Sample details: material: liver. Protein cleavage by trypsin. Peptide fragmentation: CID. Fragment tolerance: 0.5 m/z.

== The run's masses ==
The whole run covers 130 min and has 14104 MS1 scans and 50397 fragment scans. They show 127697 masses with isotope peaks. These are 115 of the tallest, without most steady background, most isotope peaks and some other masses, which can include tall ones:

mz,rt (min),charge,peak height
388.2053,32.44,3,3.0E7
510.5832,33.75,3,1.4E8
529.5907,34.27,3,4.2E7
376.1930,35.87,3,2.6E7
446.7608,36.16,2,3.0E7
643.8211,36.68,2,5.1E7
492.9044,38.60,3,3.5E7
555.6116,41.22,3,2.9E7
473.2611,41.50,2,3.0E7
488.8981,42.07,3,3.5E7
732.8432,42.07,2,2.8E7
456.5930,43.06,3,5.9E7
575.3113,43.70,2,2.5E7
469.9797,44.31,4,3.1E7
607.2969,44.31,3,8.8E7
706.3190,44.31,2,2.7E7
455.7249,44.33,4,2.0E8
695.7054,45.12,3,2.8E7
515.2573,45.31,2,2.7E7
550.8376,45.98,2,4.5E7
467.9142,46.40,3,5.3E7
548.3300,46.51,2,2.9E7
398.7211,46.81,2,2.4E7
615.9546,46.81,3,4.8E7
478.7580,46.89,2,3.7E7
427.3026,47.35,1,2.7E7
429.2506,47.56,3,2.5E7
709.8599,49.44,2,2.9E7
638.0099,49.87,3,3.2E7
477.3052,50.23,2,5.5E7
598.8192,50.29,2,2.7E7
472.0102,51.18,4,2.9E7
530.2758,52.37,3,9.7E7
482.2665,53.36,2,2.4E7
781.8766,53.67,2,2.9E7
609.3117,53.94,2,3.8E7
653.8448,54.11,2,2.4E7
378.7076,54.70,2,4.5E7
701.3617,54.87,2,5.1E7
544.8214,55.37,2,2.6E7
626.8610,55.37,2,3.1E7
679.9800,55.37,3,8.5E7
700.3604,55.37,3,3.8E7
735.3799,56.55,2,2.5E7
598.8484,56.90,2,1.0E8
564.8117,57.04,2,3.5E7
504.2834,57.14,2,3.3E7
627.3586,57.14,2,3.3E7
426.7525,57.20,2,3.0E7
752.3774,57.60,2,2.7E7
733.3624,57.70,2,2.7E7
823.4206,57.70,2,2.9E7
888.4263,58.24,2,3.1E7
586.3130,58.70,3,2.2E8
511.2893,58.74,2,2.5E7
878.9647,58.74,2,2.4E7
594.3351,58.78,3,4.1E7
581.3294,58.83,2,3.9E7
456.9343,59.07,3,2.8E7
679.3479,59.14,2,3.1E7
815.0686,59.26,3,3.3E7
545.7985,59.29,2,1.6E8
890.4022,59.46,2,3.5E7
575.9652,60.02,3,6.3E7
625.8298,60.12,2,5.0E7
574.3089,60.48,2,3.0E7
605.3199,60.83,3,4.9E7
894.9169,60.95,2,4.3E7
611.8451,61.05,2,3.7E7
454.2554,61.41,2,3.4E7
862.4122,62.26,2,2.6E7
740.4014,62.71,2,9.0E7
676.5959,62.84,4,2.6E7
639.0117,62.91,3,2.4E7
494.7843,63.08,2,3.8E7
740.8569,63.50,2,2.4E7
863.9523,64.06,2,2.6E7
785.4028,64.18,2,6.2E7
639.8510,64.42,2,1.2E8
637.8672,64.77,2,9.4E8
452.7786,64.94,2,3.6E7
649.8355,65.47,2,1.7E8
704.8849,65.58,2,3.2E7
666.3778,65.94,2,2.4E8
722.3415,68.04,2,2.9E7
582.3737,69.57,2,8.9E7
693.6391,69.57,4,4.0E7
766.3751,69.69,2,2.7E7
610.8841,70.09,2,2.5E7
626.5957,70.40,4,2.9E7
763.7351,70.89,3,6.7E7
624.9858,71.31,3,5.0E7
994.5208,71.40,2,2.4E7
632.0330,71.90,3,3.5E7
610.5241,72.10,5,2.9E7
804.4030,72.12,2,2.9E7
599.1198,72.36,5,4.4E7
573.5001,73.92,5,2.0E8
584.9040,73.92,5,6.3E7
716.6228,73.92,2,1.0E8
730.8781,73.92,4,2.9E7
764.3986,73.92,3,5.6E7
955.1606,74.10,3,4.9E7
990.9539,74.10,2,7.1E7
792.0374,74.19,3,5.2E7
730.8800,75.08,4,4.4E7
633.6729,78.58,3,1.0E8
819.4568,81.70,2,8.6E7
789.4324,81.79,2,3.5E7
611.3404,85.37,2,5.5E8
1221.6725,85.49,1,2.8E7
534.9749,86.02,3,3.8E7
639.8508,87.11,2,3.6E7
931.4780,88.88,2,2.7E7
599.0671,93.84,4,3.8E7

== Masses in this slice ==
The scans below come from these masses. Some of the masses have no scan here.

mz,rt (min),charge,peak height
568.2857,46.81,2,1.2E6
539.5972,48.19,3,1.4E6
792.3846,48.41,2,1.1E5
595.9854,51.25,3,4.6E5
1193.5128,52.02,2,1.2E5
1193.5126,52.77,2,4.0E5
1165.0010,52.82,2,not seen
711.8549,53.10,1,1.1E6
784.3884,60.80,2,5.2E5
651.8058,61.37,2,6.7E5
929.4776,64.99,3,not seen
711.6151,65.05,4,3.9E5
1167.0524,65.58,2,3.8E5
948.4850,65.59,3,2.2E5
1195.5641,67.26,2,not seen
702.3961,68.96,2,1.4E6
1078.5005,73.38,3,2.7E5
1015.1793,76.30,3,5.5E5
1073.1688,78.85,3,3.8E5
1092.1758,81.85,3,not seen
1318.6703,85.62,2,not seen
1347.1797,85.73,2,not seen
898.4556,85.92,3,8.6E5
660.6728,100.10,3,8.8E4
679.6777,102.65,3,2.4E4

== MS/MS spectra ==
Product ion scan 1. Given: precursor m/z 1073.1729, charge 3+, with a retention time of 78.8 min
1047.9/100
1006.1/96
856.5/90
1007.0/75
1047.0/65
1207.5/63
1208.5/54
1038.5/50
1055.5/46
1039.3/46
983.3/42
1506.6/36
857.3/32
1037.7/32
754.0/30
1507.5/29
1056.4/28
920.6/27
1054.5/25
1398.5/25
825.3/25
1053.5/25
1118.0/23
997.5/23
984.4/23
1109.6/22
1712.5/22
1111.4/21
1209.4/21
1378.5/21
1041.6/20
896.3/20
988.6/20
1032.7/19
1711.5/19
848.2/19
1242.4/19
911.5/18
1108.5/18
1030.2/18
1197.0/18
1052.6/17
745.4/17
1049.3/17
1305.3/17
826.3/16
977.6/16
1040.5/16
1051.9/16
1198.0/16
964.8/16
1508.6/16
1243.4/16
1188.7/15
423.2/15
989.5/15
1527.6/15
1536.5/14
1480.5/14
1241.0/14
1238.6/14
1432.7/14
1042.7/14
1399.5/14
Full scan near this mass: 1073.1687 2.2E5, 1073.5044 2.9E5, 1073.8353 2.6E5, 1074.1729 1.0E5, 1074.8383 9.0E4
Identified fragments: 423.2 y(3) +YLK, 825.3 y(6) +SEW, 896.3 y(7) +A, 983.3 y(8) +S, 1111.4 y(9) +Q, 1242.4 y(10) +M, 1711.5 y(14), 856.5 y(14)²⁺, 920.6 y(15)²⁺ +Q, 977.6 y(16)²⁺ +N, 1006.1 y(17)²⁺ +G, 1055.5 y(18)²⁺ +V, 1108.5 b(9), 1207.5 b(10) +V, 1378.5 b(12) +GN, 1506.6 b(13) +Q, 754.0 b(13)²⁺, 988.6 b(17)²⁺, 1118.0 b(19)²⁺ +MQ, 1197.0 b(21)²⁺ +SA, 1241.0 b(22)²⁺ +S, 1305.3 b(23)²⁺ +E, 1398.5 b(24)²⁺ +W, 1536.5 b(26)²⁺ +YL, 911.5 y(15)-H2O²⁺, 826.3 y(6) isotope, 984.4 y(8) isotope, 1208.5 b(10) isotope, 1243.4 y(10) isotope, 1507.5 b(13) isotope, 1712.5 y(14) isotope
ID: C(+57.02)NLEIIDHIVGNQPDQEMQSASEWYLK
Assignment confidence: 0.99

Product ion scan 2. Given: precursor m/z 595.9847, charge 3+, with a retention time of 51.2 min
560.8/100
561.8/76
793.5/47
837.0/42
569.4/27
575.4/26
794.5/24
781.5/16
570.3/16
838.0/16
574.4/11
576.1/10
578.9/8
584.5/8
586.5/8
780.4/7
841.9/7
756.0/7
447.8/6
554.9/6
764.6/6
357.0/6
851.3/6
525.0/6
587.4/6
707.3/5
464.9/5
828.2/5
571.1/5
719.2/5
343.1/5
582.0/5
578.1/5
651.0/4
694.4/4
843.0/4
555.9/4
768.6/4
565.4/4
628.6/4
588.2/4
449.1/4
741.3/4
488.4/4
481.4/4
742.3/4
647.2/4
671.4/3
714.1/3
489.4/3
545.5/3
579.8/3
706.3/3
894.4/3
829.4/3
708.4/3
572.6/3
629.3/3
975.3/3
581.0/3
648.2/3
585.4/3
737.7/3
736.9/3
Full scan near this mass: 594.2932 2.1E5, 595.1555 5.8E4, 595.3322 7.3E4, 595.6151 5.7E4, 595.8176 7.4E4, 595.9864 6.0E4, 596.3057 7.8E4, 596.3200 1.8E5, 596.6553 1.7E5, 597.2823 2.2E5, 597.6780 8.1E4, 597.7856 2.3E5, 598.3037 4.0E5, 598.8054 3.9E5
Identified fragments: 488.4 y(4), 793.5 y(12)²⁺, 894.4 b(7), 576.1 b(9)²⁺ +EK, 569.4 b(5)-H2O
ID: EAEKELH(+57.02)EKFDLLK
Assignment confidence: 0.35
Other possibilities: something unlisted 0.65

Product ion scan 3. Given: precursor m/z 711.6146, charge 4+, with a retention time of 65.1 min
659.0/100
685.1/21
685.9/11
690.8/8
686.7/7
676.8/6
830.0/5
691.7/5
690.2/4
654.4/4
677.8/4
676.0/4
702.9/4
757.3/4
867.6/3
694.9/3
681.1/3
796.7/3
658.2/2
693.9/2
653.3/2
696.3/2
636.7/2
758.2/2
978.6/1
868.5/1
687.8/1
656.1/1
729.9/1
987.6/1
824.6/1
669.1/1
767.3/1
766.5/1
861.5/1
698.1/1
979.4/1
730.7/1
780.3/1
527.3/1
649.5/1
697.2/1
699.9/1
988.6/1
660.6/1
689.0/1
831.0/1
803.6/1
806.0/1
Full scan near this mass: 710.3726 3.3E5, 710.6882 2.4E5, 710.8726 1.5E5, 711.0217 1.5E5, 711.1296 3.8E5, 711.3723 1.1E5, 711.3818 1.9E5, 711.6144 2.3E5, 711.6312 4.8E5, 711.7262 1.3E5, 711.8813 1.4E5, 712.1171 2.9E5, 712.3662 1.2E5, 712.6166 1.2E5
Identified fragments: 757.3 y(7), 659.0 b(16)³⁺, 758.2 y(7) isotope
ID: (+57.02)-IQFHNVKPEC(+57.02)LDAYNSLTEAVLPK
Assignment confidence: 0.25
Other possibilities: something unlisted 0.75

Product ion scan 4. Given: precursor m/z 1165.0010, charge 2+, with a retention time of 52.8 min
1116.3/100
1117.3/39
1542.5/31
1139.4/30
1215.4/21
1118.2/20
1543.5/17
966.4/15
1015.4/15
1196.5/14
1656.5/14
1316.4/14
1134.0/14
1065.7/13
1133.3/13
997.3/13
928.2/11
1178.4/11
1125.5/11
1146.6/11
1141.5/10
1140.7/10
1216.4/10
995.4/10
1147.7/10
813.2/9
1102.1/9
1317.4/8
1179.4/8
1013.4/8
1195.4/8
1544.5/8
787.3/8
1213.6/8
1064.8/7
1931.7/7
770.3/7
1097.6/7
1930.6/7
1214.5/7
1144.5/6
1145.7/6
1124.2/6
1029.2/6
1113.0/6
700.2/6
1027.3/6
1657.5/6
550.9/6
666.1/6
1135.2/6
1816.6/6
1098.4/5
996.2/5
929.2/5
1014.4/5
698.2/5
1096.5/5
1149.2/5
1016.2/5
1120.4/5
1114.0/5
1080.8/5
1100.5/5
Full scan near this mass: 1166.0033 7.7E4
Identified fragments: 666.1 y(5), 813.2 y(6) +F, 928.2 y(7) +D, 1029.2 y(8) +T, 1116.3 y(9) +S, 1215.4 y(10) +V, 1316.4 y(11) +T, 1542.5 y(13) +PE, 1656.5 y(14) +N, 1816.6 y(15) +C(+57.02), 1930.6 y(16) +N, 1015.4 y(17)²⁺ +V, 1064.8 y(18)²⁺ +V, 787.3 b(7), 1013.4 b(9) +PE, 1213.6 b(11) +TV, 770.3 b(7)-NH3, 995.4 b(9)-H2O, 1096.5 b(10)-H2O, 1195.4 b(11)-H2O, 1196.5 b(11)-NH3, 929.2 y(7) isotope, 1014.4 b(9) isotope, 1117.3 y(9) isotope, 1214.5 b(11) isotope, 1216.4 y(10) isotope, 1317.4 y(11) isotope, 1543.5 y(13) isotope, 1657.5 y(14) isotope, 1931.7 y(16) isotope
ID: TVVVNC(+57.02)NPETVSTDFDEC(+57.02)DK
Assignment confidence: 0.99

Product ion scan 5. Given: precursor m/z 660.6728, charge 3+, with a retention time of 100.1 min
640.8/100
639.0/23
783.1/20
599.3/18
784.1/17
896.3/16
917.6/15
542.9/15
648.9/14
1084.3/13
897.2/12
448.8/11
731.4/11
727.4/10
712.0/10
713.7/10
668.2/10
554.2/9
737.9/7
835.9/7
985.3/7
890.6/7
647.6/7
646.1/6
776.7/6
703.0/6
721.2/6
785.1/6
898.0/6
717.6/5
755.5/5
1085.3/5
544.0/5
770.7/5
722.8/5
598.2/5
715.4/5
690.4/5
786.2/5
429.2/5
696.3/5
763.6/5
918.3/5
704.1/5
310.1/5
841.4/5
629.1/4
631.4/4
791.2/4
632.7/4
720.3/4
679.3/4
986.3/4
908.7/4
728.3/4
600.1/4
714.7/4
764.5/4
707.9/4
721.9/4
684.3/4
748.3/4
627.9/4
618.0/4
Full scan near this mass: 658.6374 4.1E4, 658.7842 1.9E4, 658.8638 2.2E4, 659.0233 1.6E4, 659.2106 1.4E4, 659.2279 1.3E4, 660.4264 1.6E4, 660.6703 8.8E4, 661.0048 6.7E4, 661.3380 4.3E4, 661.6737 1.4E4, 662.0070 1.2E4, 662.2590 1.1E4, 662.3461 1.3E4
Identified fragments: 310.1 y(2) +YK, 554.2 y(4) +PF, 668.2 y(5) +N, 783.1 y(6) +D, 896.3 y(7) +I, 448.8 y(7)²⁺, 727.4 b(7), 985.3 b(9) +EE, 1084.3 b(10) +V, 599.3 b(11)²⁺ +I, 713.7 b(13)²⁺ +DN, 917.6 b(16)²⁺ +PFY, 542.9 b(10)²⁺ or b(5), 728.3 b(7) isotope, 986.3 b(9) isotope, 1085.3 b(10) isotope
ID: SDLLNALEEVIDNPFYK
Assignment confidence: 0.99

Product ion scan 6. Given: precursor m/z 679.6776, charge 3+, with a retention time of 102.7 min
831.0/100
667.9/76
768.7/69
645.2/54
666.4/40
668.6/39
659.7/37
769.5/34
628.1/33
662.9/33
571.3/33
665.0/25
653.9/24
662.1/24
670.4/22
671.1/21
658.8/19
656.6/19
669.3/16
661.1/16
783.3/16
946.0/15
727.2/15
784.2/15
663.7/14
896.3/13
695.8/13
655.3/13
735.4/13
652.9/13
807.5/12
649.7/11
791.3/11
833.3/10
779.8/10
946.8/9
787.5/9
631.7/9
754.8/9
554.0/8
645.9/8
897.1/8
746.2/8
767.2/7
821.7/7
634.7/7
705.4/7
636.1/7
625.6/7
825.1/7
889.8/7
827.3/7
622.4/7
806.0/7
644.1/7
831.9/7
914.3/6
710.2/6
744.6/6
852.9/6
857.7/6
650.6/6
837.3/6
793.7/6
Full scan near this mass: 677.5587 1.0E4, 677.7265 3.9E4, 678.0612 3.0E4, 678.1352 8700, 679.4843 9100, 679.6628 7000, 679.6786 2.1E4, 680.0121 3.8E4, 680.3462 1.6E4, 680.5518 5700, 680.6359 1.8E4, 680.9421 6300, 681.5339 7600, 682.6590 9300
Identified fragments: 554.0 y(4), 667.9 y(5) +N, 783.3 y(6) +D, 896.3 y(7) +I, 671.1 b(6), 571.3 b(10)²⁺, 628.1 b(11)²⁺ +I, 946.0 b(16)²⁺, 897.1 y(7) isotope
ID: (+57.02)-SDLLNALEEVIDNPFYK
Assignment confidence: 0.25
Other possibilities: SD(+57.02)LLNALEEVIDNPFYK 0.05; something unlisted 0.70
These differ only in where the modification sits.

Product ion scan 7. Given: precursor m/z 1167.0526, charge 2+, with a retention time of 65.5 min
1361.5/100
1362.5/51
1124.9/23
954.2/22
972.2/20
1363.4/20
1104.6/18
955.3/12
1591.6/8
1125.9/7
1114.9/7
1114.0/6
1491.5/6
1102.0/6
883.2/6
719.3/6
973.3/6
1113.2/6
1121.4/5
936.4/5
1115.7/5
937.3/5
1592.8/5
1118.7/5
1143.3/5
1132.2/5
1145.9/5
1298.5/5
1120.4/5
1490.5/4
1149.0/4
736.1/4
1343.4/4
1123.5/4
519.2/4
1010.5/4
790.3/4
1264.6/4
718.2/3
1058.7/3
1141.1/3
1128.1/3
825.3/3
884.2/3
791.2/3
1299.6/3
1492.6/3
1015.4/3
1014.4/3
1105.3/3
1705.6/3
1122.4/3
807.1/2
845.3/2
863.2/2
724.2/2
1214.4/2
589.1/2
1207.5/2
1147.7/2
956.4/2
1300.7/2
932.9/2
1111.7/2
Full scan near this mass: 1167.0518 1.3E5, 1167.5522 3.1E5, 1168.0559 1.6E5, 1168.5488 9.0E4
Identified fragments: 519.2 y(5), 719.3 y(7) +SL, 790.3 y(8) +A, 1120.4 y(12), 1207.5 y(13) +S, 1264.6 y(14) +G, 1361.5 y(15) +P, 1490.5 y(16) +E, 1591.6 y(17) +T, 932.9 y(19)²⁺ +C(+57.02)L, 1014.4 y(20)²⁺ +Y, 972.2 b(8), 1343.4 y(15)-H2O, 724.2 b(6)-H2O, 825.3 b(7)-H2O, 954.2 b(8)-H2O, 955.3 b(8)-H2O isotope, 973.3 b(8) isotope, 1362.5 y(15) isotope
ID: FASYC(+57.02)LTEPGSGSDAASLLTSAK
Assignment confidence: 0.99

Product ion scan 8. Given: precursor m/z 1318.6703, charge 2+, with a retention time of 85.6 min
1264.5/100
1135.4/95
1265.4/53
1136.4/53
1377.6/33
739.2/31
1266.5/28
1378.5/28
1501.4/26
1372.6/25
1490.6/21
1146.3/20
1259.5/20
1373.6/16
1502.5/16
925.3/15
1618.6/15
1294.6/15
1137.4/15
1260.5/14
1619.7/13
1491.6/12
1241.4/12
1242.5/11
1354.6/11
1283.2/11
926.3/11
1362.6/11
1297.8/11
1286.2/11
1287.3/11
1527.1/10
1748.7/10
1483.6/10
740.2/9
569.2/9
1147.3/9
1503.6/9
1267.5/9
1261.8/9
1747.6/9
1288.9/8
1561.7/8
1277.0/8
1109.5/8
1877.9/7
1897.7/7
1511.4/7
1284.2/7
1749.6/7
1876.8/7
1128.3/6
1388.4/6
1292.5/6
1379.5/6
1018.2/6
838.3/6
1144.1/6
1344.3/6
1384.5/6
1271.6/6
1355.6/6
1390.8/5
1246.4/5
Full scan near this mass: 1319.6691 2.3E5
Identified fragments: 569.2 y(4), 739.2 y(6) +GI, 838.3 y(7) +V, 925.3 y(8) +S, 1135.4 y(10) +PL, 1264.5 y(11) +E, 1377.6 y(12) +I, 1490.6 y(13) +L, 1561.7 y(14) +A, 1618.6 y(15) +G, 1747.6 y(16) +E, 1876.8 y(17) +E, 1018.2 b(9), 1146.3 b(11) +GA, 1259.5 b(12) +L, 1372.6 b(13) +I, 1501.4 b(14) +E, 1897.7 b(18), 1246.4 y(11)-H2O, 1128.3 b(11)-H2O, 1241.4 b(12)-H2O, 1354.6 b(13)-H2O, 1483.6 b(14)-H2O, 740.2 y(6) isotope, 926.3 y(8) isotope, 1136.4 y(10) isotope, 1147.3 b(11) isotope, 1242.5 b(12)-H2O isotope, 1260.5 b(12) isotope, 1265.4 y(11) isotope, 1355.6 b(13)-H2O isotope, 1373.6 b(13) isotope, 1378.5 y(12) isotope, 1491.6 y(13) isotope, 1502.5 b(14) isotope, 1619.7 y(15) isotope, 1748.7 y(16) isotope, 1877.9 y(17) isotope
ID: LPDSVTFEEGALIEPLSVGIYAC(+57.02)R
Assignment confidence: 0.99

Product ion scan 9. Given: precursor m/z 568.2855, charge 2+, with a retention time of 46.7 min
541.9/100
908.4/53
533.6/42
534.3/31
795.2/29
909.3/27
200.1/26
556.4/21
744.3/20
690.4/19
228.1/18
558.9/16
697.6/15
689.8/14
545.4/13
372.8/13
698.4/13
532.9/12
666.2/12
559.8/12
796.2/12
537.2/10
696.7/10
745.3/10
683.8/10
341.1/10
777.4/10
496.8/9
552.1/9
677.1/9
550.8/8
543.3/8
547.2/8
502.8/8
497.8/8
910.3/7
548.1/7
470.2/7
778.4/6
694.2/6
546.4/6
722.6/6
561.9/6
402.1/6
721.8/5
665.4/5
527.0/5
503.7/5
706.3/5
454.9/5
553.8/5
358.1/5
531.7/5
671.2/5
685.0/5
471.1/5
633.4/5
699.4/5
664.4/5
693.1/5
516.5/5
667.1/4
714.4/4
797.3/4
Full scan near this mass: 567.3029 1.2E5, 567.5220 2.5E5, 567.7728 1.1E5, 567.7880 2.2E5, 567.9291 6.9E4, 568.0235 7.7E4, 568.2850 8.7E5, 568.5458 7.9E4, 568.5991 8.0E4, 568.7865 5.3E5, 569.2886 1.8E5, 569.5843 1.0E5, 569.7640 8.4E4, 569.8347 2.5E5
Identified fragments: 537.2 y(4), 666.2 y(5) +E, 795.2 y(6) +E, 908.4 y(7) +L, 228.1 b(2) +(+57.02)-GL, 341.1 b(3) +L, 470.2 b(4) +E, 200.1 a(2), 667.1 y(5) isotope, 796.2 y(6) isotope, 909.3 y(7) isotope
ID: (+57.02)-GLLEEDFQK
Assignment confidence: 0.60
Other possibilities: something unlisted 0.40

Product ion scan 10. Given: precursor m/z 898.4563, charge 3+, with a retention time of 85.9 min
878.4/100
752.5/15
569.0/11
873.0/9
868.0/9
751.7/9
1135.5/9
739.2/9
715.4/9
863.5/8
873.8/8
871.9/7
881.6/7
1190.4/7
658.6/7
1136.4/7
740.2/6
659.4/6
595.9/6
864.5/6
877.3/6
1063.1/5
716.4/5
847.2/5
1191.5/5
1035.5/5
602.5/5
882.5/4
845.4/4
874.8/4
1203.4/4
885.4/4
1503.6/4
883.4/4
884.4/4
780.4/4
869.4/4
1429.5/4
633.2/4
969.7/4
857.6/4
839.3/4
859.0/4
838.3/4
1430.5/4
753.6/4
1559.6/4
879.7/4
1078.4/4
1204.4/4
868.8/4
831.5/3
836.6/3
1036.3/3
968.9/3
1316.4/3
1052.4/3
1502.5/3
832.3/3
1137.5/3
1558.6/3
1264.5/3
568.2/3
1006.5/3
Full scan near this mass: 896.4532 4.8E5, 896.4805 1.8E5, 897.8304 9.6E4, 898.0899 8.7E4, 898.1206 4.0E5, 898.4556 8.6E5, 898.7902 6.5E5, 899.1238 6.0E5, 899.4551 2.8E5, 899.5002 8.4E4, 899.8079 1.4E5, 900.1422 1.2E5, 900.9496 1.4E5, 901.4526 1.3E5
Identified fragments: 739.2 y(6), 838.3 y(7) +V, 1135.5 y(10) +PLS, 1264.5 y(11) +E, 1203.4 b(11), 1316.4 b(12) +L, 1429.5 b(13) +I, 715.4 b(13)²⁺, 1558.6 b(14) +E, 569.0 y(4) or b(5), 1136.4 y(10) isotope, 1204.4 b(11) isotope, 1430.5 b(13) isotope, 1559.6 b(14) isotope
ID: (+57.02)-LPDSVTFEEGALIEPLSVGIYAC(+57.02)R
Assignment confidence: 0.30
Other possibilities: something unlisted 0.70

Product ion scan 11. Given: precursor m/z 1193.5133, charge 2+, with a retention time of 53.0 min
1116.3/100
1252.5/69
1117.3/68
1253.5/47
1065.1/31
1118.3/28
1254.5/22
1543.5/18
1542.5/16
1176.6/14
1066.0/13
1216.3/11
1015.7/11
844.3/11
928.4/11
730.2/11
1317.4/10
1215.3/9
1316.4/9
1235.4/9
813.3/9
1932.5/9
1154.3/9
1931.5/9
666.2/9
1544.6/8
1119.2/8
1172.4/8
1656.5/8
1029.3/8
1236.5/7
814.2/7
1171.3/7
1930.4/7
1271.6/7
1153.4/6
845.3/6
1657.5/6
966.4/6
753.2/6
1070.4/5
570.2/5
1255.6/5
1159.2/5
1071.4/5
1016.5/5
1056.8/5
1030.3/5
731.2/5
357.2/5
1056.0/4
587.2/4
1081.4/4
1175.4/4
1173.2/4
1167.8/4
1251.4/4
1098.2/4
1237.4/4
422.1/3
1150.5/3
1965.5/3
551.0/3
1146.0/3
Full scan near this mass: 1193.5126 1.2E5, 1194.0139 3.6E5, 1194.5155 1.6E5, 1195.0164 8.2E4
Relative to scan 4, this peptide measures about 57.02 Da heavier. Shared peaks include that scan's y(8), y(9), y(10), y(11), y(13), y(14), y(17)²⁺ and y(18)²⁺. Shifted by that mass: that scan's b(7) to 844.3, b(9) to 1070.4.
Identified fragments: 422.1 y(3) +C(+57.02)DK, 551.0 y(4) +E, 666.2 y(5) +D, 813.3 y(6) +F, 928.4 y(7) +D, 1029.3 y(8) +T, 1116.3 y(9) +S, 1215.3 y(10) +V, 1316.4 y(11) +T, 1542.5 y(13) +PE, 1656.5 y(14) +N, 1015.7 y(17)²⁺ +VNC(+57.02), 1065.1 y(18)²⁺ +V, 357.2 b(3) +(+57.02)-TVV, 570.2 b(5) +VN, 730.2 b(6) +C(+57.02), 844.3 b(7) +N, 1070.4 b(9) +PE, 1171.3 b(10) +T, 1098.2 y(9)-H2O, 1056.0 y(18)-H2O²⁺, 1153.4 b(10)-H2O, 1154.3 b(10)-NH3, 1252.5 b(11)-H2O, 731.2 b(6) isotope, 845.3 b(7) isotope, 1030.3 y(8) isotope, 1117.3 y(9) isotope, 1253.5 b(11)-H2O isotope, 1317.4 y(11) isotope, 1543.5 y(13) isotope, 1657.5 y(14) isotope
ID: (+57.02)-TVVVNC(+57.02)NPETVSTDFDEC(+57.02)DK
Assignment confidence: 0.70
Other possibilities: something unlisted 0.30

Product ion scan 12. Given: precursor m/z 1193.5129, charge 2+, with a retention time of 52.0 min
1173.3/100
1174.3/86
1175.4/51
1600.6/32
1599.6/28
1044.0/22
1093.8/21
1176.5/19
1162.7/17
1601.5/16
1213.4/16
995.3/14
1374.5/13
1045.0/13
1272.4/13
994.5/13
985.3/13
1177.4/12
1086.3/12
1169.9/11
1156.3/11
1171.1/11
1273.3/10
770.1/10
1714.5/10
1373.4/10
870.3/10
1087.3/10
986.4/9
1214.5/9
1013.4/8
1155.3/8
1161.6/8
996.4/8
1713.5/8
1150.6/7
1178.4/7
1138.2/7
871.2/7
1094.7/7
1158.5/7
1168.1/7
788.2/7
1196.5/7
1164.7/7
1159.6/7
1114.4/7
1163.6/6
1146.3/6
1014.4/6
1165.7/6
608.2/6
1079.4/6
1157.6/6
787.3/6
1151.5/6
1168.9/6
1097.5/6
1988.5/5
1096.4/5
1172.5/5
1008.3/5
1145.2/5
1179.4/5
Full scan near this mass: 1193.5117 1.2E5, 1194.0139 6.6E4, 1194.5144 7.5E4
Identified fragments: 608.2 y(4), 870.3 y(6) +FD, 985.3 y(7) +D, 1086.3 y(8) +T, 1173.3 y(9) +S, 1272.4 y(10) +V, 1373.4 y(11) +T, 1599.6 y(13) +PE, 1713.5 y(14) +N, 994.5 y(16)²⁺ +NC(+57.02), 1044.0 y(17)²⁺ +V, 787.3 b(7), 1013.4 b(9) +PE, 1114.4 b(10) +T, 1213.4 b(11) +V, 1155.3 y(9)-H2O, 1156.3 y(9)-NH3, 770.1 b(7)-NH3, 995.3 b(9)-H2O, 1096.4 b(10)-H2O, 1097.5 b(10)-NH3, 1196.5 b(11)-NH3, 986.4 y(7) isotope, 1014.4 b(9) isotope, 1087.3 y(8) isotope, 1174.3 y(9) isotope, 1214.5 b(11) isotope, 1273.3 y(10) isotope, 1600.6 y(13) isotope, 1714.5 y(14) isotope
ID: TVVVNC(+57.02)NPETVSTDFDEC(+57.02)D(+57.02)K
Assignment confidence: 0.30
Other possibilities: TVVVNC(+57.02)NPETVSTDFDE(+57.02)C(+57.02)DK 0.30; TVVVNC(+57.02)NPETVSTDFD(+57.02)EC(+57.02)DK 0.10; something unlisted 0.30
These differ only in where the modification sits.

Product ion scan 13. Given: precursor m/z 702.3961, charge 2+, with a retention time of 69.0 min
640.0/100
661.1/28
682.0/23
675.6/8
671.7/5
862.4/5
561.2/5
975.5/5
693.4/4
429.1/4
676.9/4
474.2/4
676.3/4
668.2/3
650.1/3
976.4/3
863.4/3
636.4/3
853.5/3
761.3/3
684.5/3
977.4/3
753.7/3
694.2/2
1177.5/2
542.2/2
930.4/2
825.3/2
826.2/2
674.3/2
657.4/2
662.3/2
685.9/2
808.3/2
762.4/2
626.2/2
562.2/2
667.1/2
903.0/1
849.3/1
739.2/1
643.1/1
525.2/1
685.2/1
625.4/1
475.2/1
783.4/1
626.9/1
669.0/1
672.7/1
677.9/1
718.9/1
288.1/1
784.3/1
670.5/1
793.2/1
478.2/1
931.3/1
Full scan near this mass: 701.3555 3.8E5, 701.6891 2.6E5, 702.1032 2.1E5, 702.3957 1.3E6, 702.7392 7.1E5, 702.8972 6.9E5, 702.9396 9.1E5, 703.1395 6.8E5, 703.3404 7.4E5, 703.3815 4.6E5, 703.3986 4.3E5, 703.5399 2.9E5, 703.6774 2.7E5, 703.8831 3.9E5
Identified fragments: 474.2 y(4), 561.2 y(5) +S, 761.3 y(7) +SL, 862.4 y(8) +T, 975.5 y(9) +I, 429.1 b(4), 542.2 b(5) +I, 693.4 precursor-H2O²⁺, 475.2 y(4) isotope, 562.2 y(5) isotope, 762.4 y(7) isotope, 863.4 y(8) isotope, 976.4 y(9) isotope
ID: (+57.02)-GTNVITSLSSVLR
Assignment confidence: 0.35
Other possibilities: something unlisted 0.65

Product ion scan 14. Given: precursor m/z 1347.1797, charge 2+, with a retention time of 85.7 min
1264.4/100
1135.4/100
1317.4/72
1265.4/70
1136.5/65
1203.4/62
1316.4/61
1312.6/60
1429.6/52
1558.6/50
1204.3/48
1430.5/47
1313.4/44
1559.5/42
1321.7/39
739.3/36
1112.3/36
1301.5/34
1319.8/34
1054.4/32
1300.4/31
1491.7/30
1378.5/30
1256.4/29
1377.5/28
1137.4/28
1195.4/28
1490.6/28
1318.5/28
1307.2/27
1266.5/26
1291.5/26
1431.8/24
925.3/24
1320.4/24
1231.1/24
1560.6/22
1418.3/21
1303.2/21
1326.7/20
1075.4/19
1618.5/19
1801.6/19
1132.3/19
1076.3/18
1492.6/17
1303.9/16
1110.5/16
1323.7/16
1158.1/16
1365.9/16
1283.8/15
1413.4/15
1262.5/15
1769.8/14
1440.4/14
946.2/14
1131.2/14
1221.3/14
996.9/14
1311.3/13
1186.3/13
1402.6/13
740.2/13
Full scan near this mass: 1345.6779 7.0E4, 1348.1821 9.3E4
Identified fragments: 739.3 y(6), 925.3 y(8) +SV, 1135.4 y(10) +PL, 1264.4 y(11) +E, 1377.5 y(12) +I, 1490.6 y(13) +L, 1112.3 y(20)²⁺, 946.2 b(8), 1075.4 b(9) +E, 1132.3 b(10) +G, 1203.4 b(11) +A, 1316.4 b(12) +L, 1429.6 b(13) +I, 1558.6 b(14) +E, 740.2 y(6) isotope, 1136.5 y(10) isotope, 1204.3 b(11) isotope, 1265.4 y(11) isotope, 1378.5 y(12) isotope, 1430.5 b(13) isotope, 1491.7 y(13) isotope, 1559.5 b(14) isotope
ID: (+57.02)-LPDSVTFEEGALIEPLSVGIYAC(+57.02)R
Assignment confidence: 0.40
Other possibilities: something unlisted 0.60

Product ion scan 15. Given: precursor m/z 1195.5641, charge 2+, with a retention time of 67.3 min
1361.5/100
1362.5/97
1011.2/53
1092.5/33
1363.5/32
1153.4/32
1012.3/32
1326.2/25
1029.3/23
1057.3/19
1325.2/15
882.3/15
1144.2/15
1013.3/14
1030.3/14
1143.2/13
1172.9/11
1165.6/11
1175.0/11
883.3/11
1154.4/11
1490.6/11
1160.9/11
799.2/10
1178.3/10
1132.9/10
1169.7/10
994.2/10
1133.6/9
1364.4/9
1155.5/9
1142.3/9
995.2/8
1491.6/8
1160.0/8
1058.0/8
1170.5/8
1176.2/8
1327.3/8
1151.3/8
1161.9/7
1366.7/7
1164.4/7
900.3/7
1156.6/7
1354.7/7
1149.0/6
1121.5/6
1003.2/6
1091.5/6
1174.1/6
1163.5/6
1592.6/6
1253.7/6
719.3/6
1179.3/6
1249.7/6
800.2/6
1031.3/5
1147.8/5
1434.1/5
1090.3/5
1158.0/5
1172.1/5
Identified fragments: 719.3 y(7), 1361.5 y(15), 1490.6 y(16) +E, 1058.0 y(21)²⁺, 799.2 b(6), 900.3 b(7) +T, 1029.3 b(8) +E, 882.3 b(7)-H2O, 1011.2 b(8)-H2O, 800.2 b(6) isotope, 1012.3 b(8)-H2O isotope, 1030.3 b(8) isotope, 1362.5 y(15) isotope, 1491.6 y(16) isotope
ID: (+57.02)-FASYC(+57.02)LTEPGSGSDAASLLTSAK
Assignment confidence: 0.40
Other possibilities: something unlisted 0.60

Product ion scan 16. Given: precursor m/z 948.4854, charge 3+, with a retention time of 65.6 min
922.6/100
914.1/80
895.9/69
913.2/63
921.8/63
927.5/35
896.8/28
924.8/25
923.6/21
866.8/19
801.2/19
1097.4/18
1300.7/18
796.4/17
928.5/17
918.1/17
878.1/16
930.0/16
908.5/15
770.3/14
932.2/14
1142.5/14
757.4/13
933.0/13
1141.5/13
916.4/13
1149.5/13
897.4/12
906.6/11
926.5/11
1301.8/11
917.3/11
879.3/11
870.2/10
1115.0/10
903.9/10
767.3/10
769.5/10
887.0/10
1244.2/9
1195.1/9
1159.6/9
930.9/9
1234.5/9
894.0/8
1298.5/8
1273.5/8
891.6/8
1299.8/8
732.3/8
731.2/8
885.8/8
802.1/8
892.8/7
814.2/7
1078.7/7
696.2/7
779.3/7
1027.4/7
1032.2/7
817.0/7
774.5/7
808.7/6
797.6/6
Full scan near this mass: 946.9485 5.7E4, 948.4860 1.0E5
Identified fragments: no ion series assigned
ID: no reliable match

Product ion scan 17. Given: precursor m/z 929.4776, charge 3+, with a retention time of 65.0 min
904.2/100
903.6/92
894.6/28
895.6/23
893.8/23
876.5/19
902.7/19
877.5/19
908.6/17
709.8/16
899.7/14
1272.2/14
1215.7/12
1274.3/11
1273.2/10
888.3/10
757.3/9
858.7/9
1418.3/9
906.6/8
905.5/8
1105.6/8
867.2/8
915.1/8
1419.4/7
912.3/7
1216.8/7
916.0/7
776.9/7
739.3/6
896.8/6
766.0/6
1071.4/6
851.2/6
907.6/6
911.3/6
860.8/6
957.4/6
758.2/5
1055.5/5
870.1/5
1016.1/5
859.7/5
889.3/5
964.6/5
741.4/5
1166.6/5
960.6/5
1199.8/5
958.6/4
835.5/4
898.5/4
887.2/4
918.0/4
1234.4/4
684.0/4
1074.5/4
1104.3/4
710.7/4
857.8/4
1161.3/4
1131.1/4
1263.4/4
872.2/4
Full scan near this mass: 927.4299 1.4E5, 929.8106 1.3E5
Identified fragments: 757.3 y(7), 960.6 y(17)²⁺, 1199.8 y(21)²⁺, 964.6 b(8), 741.4 b(12)²⁺, 776.9 b(13)²⁺ +A, 858.7 b(14)²⁺ +Y, 1215.7 b(21)²⁺, 1272.2 b(22)²⁺ +L, 906.6 b(15)-H2O²⁺, 758.2 y(7) isotope
ID: IQFHNVKPEC(+57.02)LDAYNSLTEAVLPK
Assignment confidence: 0.99

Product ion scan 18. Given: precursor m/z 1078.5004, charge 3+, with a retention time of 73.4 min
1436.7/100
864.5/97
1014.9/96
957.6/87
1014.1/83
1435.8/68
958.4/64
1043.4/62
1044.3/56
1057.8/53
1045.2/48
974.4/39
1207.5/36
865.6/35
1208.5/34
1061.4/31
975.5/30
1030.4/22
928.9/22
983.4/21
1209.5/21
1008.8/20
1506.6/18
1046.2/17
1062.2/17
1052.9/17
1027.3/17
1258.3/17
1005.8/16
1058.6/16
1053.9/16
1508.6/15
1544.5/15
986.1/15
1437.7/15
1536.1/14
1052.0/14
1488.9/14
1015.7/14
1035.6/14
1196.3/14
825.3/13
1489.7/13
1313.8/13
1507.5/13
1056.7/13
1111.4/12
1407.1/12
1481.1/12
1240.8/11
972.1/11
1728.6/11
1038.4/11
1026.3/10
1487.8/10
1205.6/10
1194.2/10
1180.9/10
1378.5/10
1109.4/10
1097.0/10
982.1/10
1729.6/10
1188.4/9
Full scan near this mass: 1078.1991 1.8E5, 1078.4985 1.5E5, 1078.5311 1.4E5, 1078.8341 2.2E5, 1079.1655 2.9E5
Relative to scan 1, this peptide measures about 15.98 Da heavier. Recurring here: scan 1's b(10), b(12), b(13), y(6), y(8) and y(9). Moved by the same mass, divided by the ion's charge: scan 1's b(26)²⁺ to 1544.5, y(10) to 1258.3, y(14)²⁺ to 864.5, y(15)²⁺ to 928.9, y(17)²⁺ to 1014.1.
Identified fragments: 825.3 y(6), 983.4 y(8) +SA, 1111.4 y(9) +Q, 1258.3 y(10) +M(+15.99), 864.5 y(14)²⁺, 928.9 y(15)²⁺ +Q, 1014.1 y(17)²⁺ +GN, 1188.4 y(20)²⁺ +HIV, 1207.5 b(10), 1378.5 b(12) +GN, 1506.6 b(13) +Q, 1487.8 b(25)²⁺, 1544.5 b(26)²⁺ +L, 1052.9 b(18)-H2O²⁺, 1208.5 b(10) isotope, 1507.5 b(13) isotope
ID: C(+57.02)NLEIIDHIVGNQPDQEM(+15.99)QSASEWYLK
Assignment confidence: 0.90

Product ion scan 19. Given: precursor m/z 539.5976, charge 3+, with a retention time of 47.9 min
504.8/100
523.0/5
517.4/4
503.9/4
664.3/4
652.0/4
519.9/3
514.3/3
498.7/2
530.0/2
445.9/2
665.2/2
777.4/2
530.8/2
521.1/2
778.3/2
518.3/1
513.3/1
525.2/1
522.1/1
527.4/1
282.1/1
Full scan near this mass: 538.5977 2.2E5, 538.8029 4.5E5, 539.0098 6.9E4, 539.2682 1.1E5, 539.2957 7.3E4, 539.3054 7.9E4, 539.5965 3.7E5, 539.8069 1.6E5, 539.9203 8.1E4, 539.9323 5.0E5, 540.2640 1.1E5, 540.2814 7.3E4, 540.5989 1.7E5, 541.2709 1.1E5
Identified fragments: no ion series assigned
ID: none found

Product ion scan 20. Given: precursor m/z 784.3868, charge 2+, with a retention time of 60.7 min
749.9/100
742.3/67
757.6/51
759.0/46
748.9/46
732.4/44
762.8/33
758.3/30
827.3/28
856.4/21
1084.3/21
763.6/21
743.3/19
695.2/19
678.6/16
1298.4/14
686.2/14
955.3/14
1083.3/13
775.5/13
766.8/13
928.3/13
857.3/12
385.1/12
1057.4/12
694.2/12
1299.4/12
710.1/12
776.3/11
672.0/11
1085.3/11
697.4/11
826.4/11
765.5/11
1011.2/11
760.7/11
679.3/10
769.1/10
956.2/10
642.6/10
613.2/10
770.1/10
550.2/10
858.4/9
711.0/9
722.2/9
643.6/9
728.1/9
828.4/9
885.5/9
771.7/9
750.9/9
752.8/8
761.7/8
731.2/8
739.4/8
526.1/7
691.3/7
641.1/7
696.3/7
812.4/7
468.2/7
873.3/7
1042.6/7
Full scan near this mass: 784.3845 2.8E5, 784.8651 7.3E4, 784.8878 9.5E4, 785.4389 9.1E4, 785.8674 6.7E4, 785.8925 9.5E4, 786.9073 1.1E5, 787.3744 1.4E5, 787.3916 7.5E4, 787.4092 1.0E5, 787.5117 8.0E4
Identified fragments: 695.2 y(6), 826.4 y(7) +M, 955.3 y(8) +E, 1084.3 y(9) +E, 1298.4 y(11) +DV, 385.1 b(3) +(+57.02)-LVD, 613.2 b(5) +VE, 742.3 b(6) +E, 873.3 b(7) +M, 775.5 precursor-H2O²⁺, 696.3 y(6) isotope, 743.3 b(6) isotope, 956.2 y(8) isotope, 1085.3 y(9) isotope, 1299.4 y(11) isotope
ID: (+57.02)-LVDVEEMNYLASK
Assignment confidence: 0.70
Other possibilities: something unlisted 0.30

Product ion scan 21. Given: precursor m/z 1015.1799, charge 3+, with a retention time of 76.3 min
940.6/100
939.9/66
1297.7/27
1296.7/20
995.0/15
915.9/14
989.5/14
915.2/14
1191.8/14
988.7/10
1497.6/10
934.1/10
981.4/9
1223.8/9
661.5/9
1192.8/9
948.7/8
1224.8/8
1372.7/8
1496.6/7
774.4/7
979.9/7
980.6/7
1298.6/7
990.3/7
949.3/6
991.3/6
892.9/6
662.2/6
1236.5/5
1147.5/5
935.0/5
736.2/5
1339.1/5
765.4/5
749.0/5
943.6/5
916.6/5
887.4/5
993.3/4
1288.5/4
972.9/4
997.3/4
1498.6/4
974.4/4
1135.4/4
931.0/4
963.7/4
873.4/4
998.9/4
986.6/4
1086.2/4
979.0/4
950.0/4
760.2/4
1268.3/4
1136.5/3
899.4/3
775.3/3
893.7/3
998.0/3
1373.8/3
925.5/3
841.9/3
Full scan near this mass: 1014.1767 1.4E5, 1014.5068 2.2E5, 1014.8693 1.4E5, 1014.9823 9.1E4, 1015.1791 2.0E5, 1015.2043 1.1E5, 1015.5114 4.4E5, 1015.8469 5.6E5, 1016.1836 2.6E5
Identified fragments: 988.7 y(9), 749.0 y(13)²⁺, 1191.8 y(20)²⁺, 1296.7 y(22)²⁺ +PL, 939.9 y(24)³⁺ +PK, 774.4 b(13)²⁺, 1086.2 b(18)²⁺
ID: (-17.03)-QDPKPLPYLC(+57.02)HSQPYTFDINLSVSLK
Assignment confidence: 0.90

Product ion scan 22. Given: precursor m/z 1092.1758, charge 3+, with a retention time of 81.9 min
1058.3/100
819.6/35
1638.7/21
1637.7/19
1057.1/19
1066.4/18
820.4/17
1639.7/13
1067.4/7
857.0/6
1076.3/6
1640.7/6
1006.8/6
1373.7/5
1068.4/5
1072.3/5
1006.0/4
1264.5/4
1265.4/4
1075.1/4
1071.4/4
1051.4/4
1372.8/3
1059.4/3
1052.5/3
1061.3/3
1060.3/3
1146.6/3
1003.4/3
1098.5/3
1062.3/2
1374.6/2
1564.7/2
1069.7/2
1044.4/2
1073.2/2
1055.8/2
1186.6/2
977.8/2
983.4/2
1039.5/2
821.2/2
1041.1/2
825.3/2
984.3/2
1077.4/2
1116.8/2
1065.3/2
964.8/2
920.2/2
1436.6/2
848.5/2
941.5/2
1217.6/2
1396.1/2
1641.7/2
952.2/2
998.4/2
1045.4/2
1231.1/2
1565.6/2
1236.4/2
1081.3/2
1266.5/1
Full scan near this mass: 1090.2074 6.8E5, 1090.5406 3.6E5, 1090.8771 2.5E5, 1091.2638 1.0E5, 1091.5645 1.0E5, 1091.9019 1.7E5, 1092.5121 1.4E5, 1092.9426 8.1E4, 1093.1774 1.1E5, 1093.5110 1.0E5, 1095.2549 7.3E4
Identified fragments: 1006.0 y(17)²⁺, 1055.8 y(18)²⁺ +V, 1264.5 b(10), 1146.6 b(19)²⁺, 1564.7 b(26)²⁺, 1265.4 b(10) isotope
ID: (+57.02)-C(+57.02)NLEIIDHIVGNQPDQEMQSASEWYLK
Assignment confidence: 0.15
Other possibilities: C(+57.02)NLEIIDH(+57.02)IVGNQPDQEMQSASEWYLK 0.15; C(+57.02)NLEIID(+57.02)HIVGNQPDQEMQSASEWYLK 0.05; something unlisted 0.65
These differ only in where the modification sits.

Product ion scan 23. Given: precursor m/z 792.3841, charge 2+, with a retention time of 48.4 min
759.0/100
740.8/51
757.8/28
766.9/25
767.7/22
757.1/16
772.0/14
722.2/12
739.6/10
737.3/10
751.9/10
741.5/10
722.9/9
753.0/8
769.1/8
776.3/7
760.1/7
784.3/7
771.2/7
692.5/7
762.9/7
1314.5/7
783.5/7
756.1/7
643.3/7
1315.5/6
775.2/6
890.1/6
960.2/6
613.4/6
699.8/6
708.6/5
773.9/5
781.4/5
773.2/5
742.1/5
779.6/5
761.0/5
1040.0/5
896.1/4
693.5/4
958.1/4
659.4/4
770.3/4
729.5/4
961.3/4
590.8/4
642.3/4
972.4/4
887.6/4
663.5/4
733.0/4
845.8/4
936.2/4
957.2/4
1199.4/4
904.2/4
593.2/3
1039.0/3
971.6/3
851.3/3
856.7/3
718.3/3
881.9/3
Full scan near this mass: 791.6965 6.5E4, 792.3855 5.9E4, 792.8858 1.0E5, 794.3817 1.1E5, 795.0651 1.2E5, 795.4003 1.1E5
Identified fragments: 613.4 b(5)
ID: (+57.02)-LVDVEEM(+15.99)NYLASK
Assignment confidence: 0.25
Other possibilities: something unlisted 0.75

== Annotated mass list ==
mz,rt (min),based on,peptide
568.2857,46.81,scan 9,(+57.02)-GLLEEDFQK (uncertain)
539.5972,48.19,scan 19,no label
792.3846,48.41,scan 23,(+57.02)-LVDVEEM(+15.99)NYLASK (only a guess)
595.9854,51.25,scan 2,EAEKELH(+57.02)EKFDLLK (only a guess)
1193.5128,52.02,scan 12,TVVVNC(+57.02)NPETVSTDFDEC(+57.02)D(+57.02)K (only a guess)
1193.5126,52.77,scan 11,(+57.02)-TVVVNC(+57.02)NPETVSTDFDEC(+57.02)DK (uncertain)
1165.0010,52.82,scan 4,TVVVNC(+57.02)NPETVSTDFDEC(+57.02)DK
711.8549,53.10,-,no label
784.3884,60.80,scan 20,(+57.02)-LVDVEEMNYLASK (uncertain)
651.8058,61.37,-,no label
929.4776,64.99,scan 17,IQFHNVKPEC(+57.02)LDAYNSLTEAVLPK
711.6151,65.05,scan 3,(+57.02)-IQFHNVKPEC(+57.02)LDAYNSLTEAVLPK (only a guess)
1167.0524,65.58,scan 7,FASYC(+57.02)LTEPGSGSDAASLLTSAK
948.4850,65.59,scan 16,no label
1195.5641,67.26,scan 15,(+57.02)-FASYC(+57.02)LTEPGSGSDAASLLTSAK (only a guess)
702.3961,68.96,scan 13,(+57.02)-GTNVITSLSSVLR (only a guess)
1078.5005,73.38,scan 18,C(+57.02)NLEIIDHIVGNQPDQEM(+15.99)QSASEWYLK
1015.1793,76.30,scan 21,(-17.03)-QDPKPLPYLC(+57.02)HSQPYTFDINLSVSLK
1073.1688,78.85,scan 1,C(+57.02)NLEIIDHIVGNQPDQEMQSASEWYLK
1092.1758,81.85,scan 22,(+57.02)-C(+57.02)NLEIIDHIVGNQPDQEMQSASEWYLK (only a guess)
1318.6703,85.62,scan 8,LPDSVTFEEGALIEPLSVGIYAC(+57.02)R
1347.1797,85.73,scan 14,(+57.02)-LPDSVTFEEGALIEPLSVGIYAC(+57.02)R (only a guess)
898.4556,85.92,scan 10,(+57.02)-LPDSVTFEEGALIEPLSVGIYAC(+57.02)R (only a guess)
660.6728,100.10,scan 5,SDLLNALEEVIDNPFYK
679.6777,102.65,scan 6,(+57.02)-SDLLNALEEVIDNPFYK (only a guess)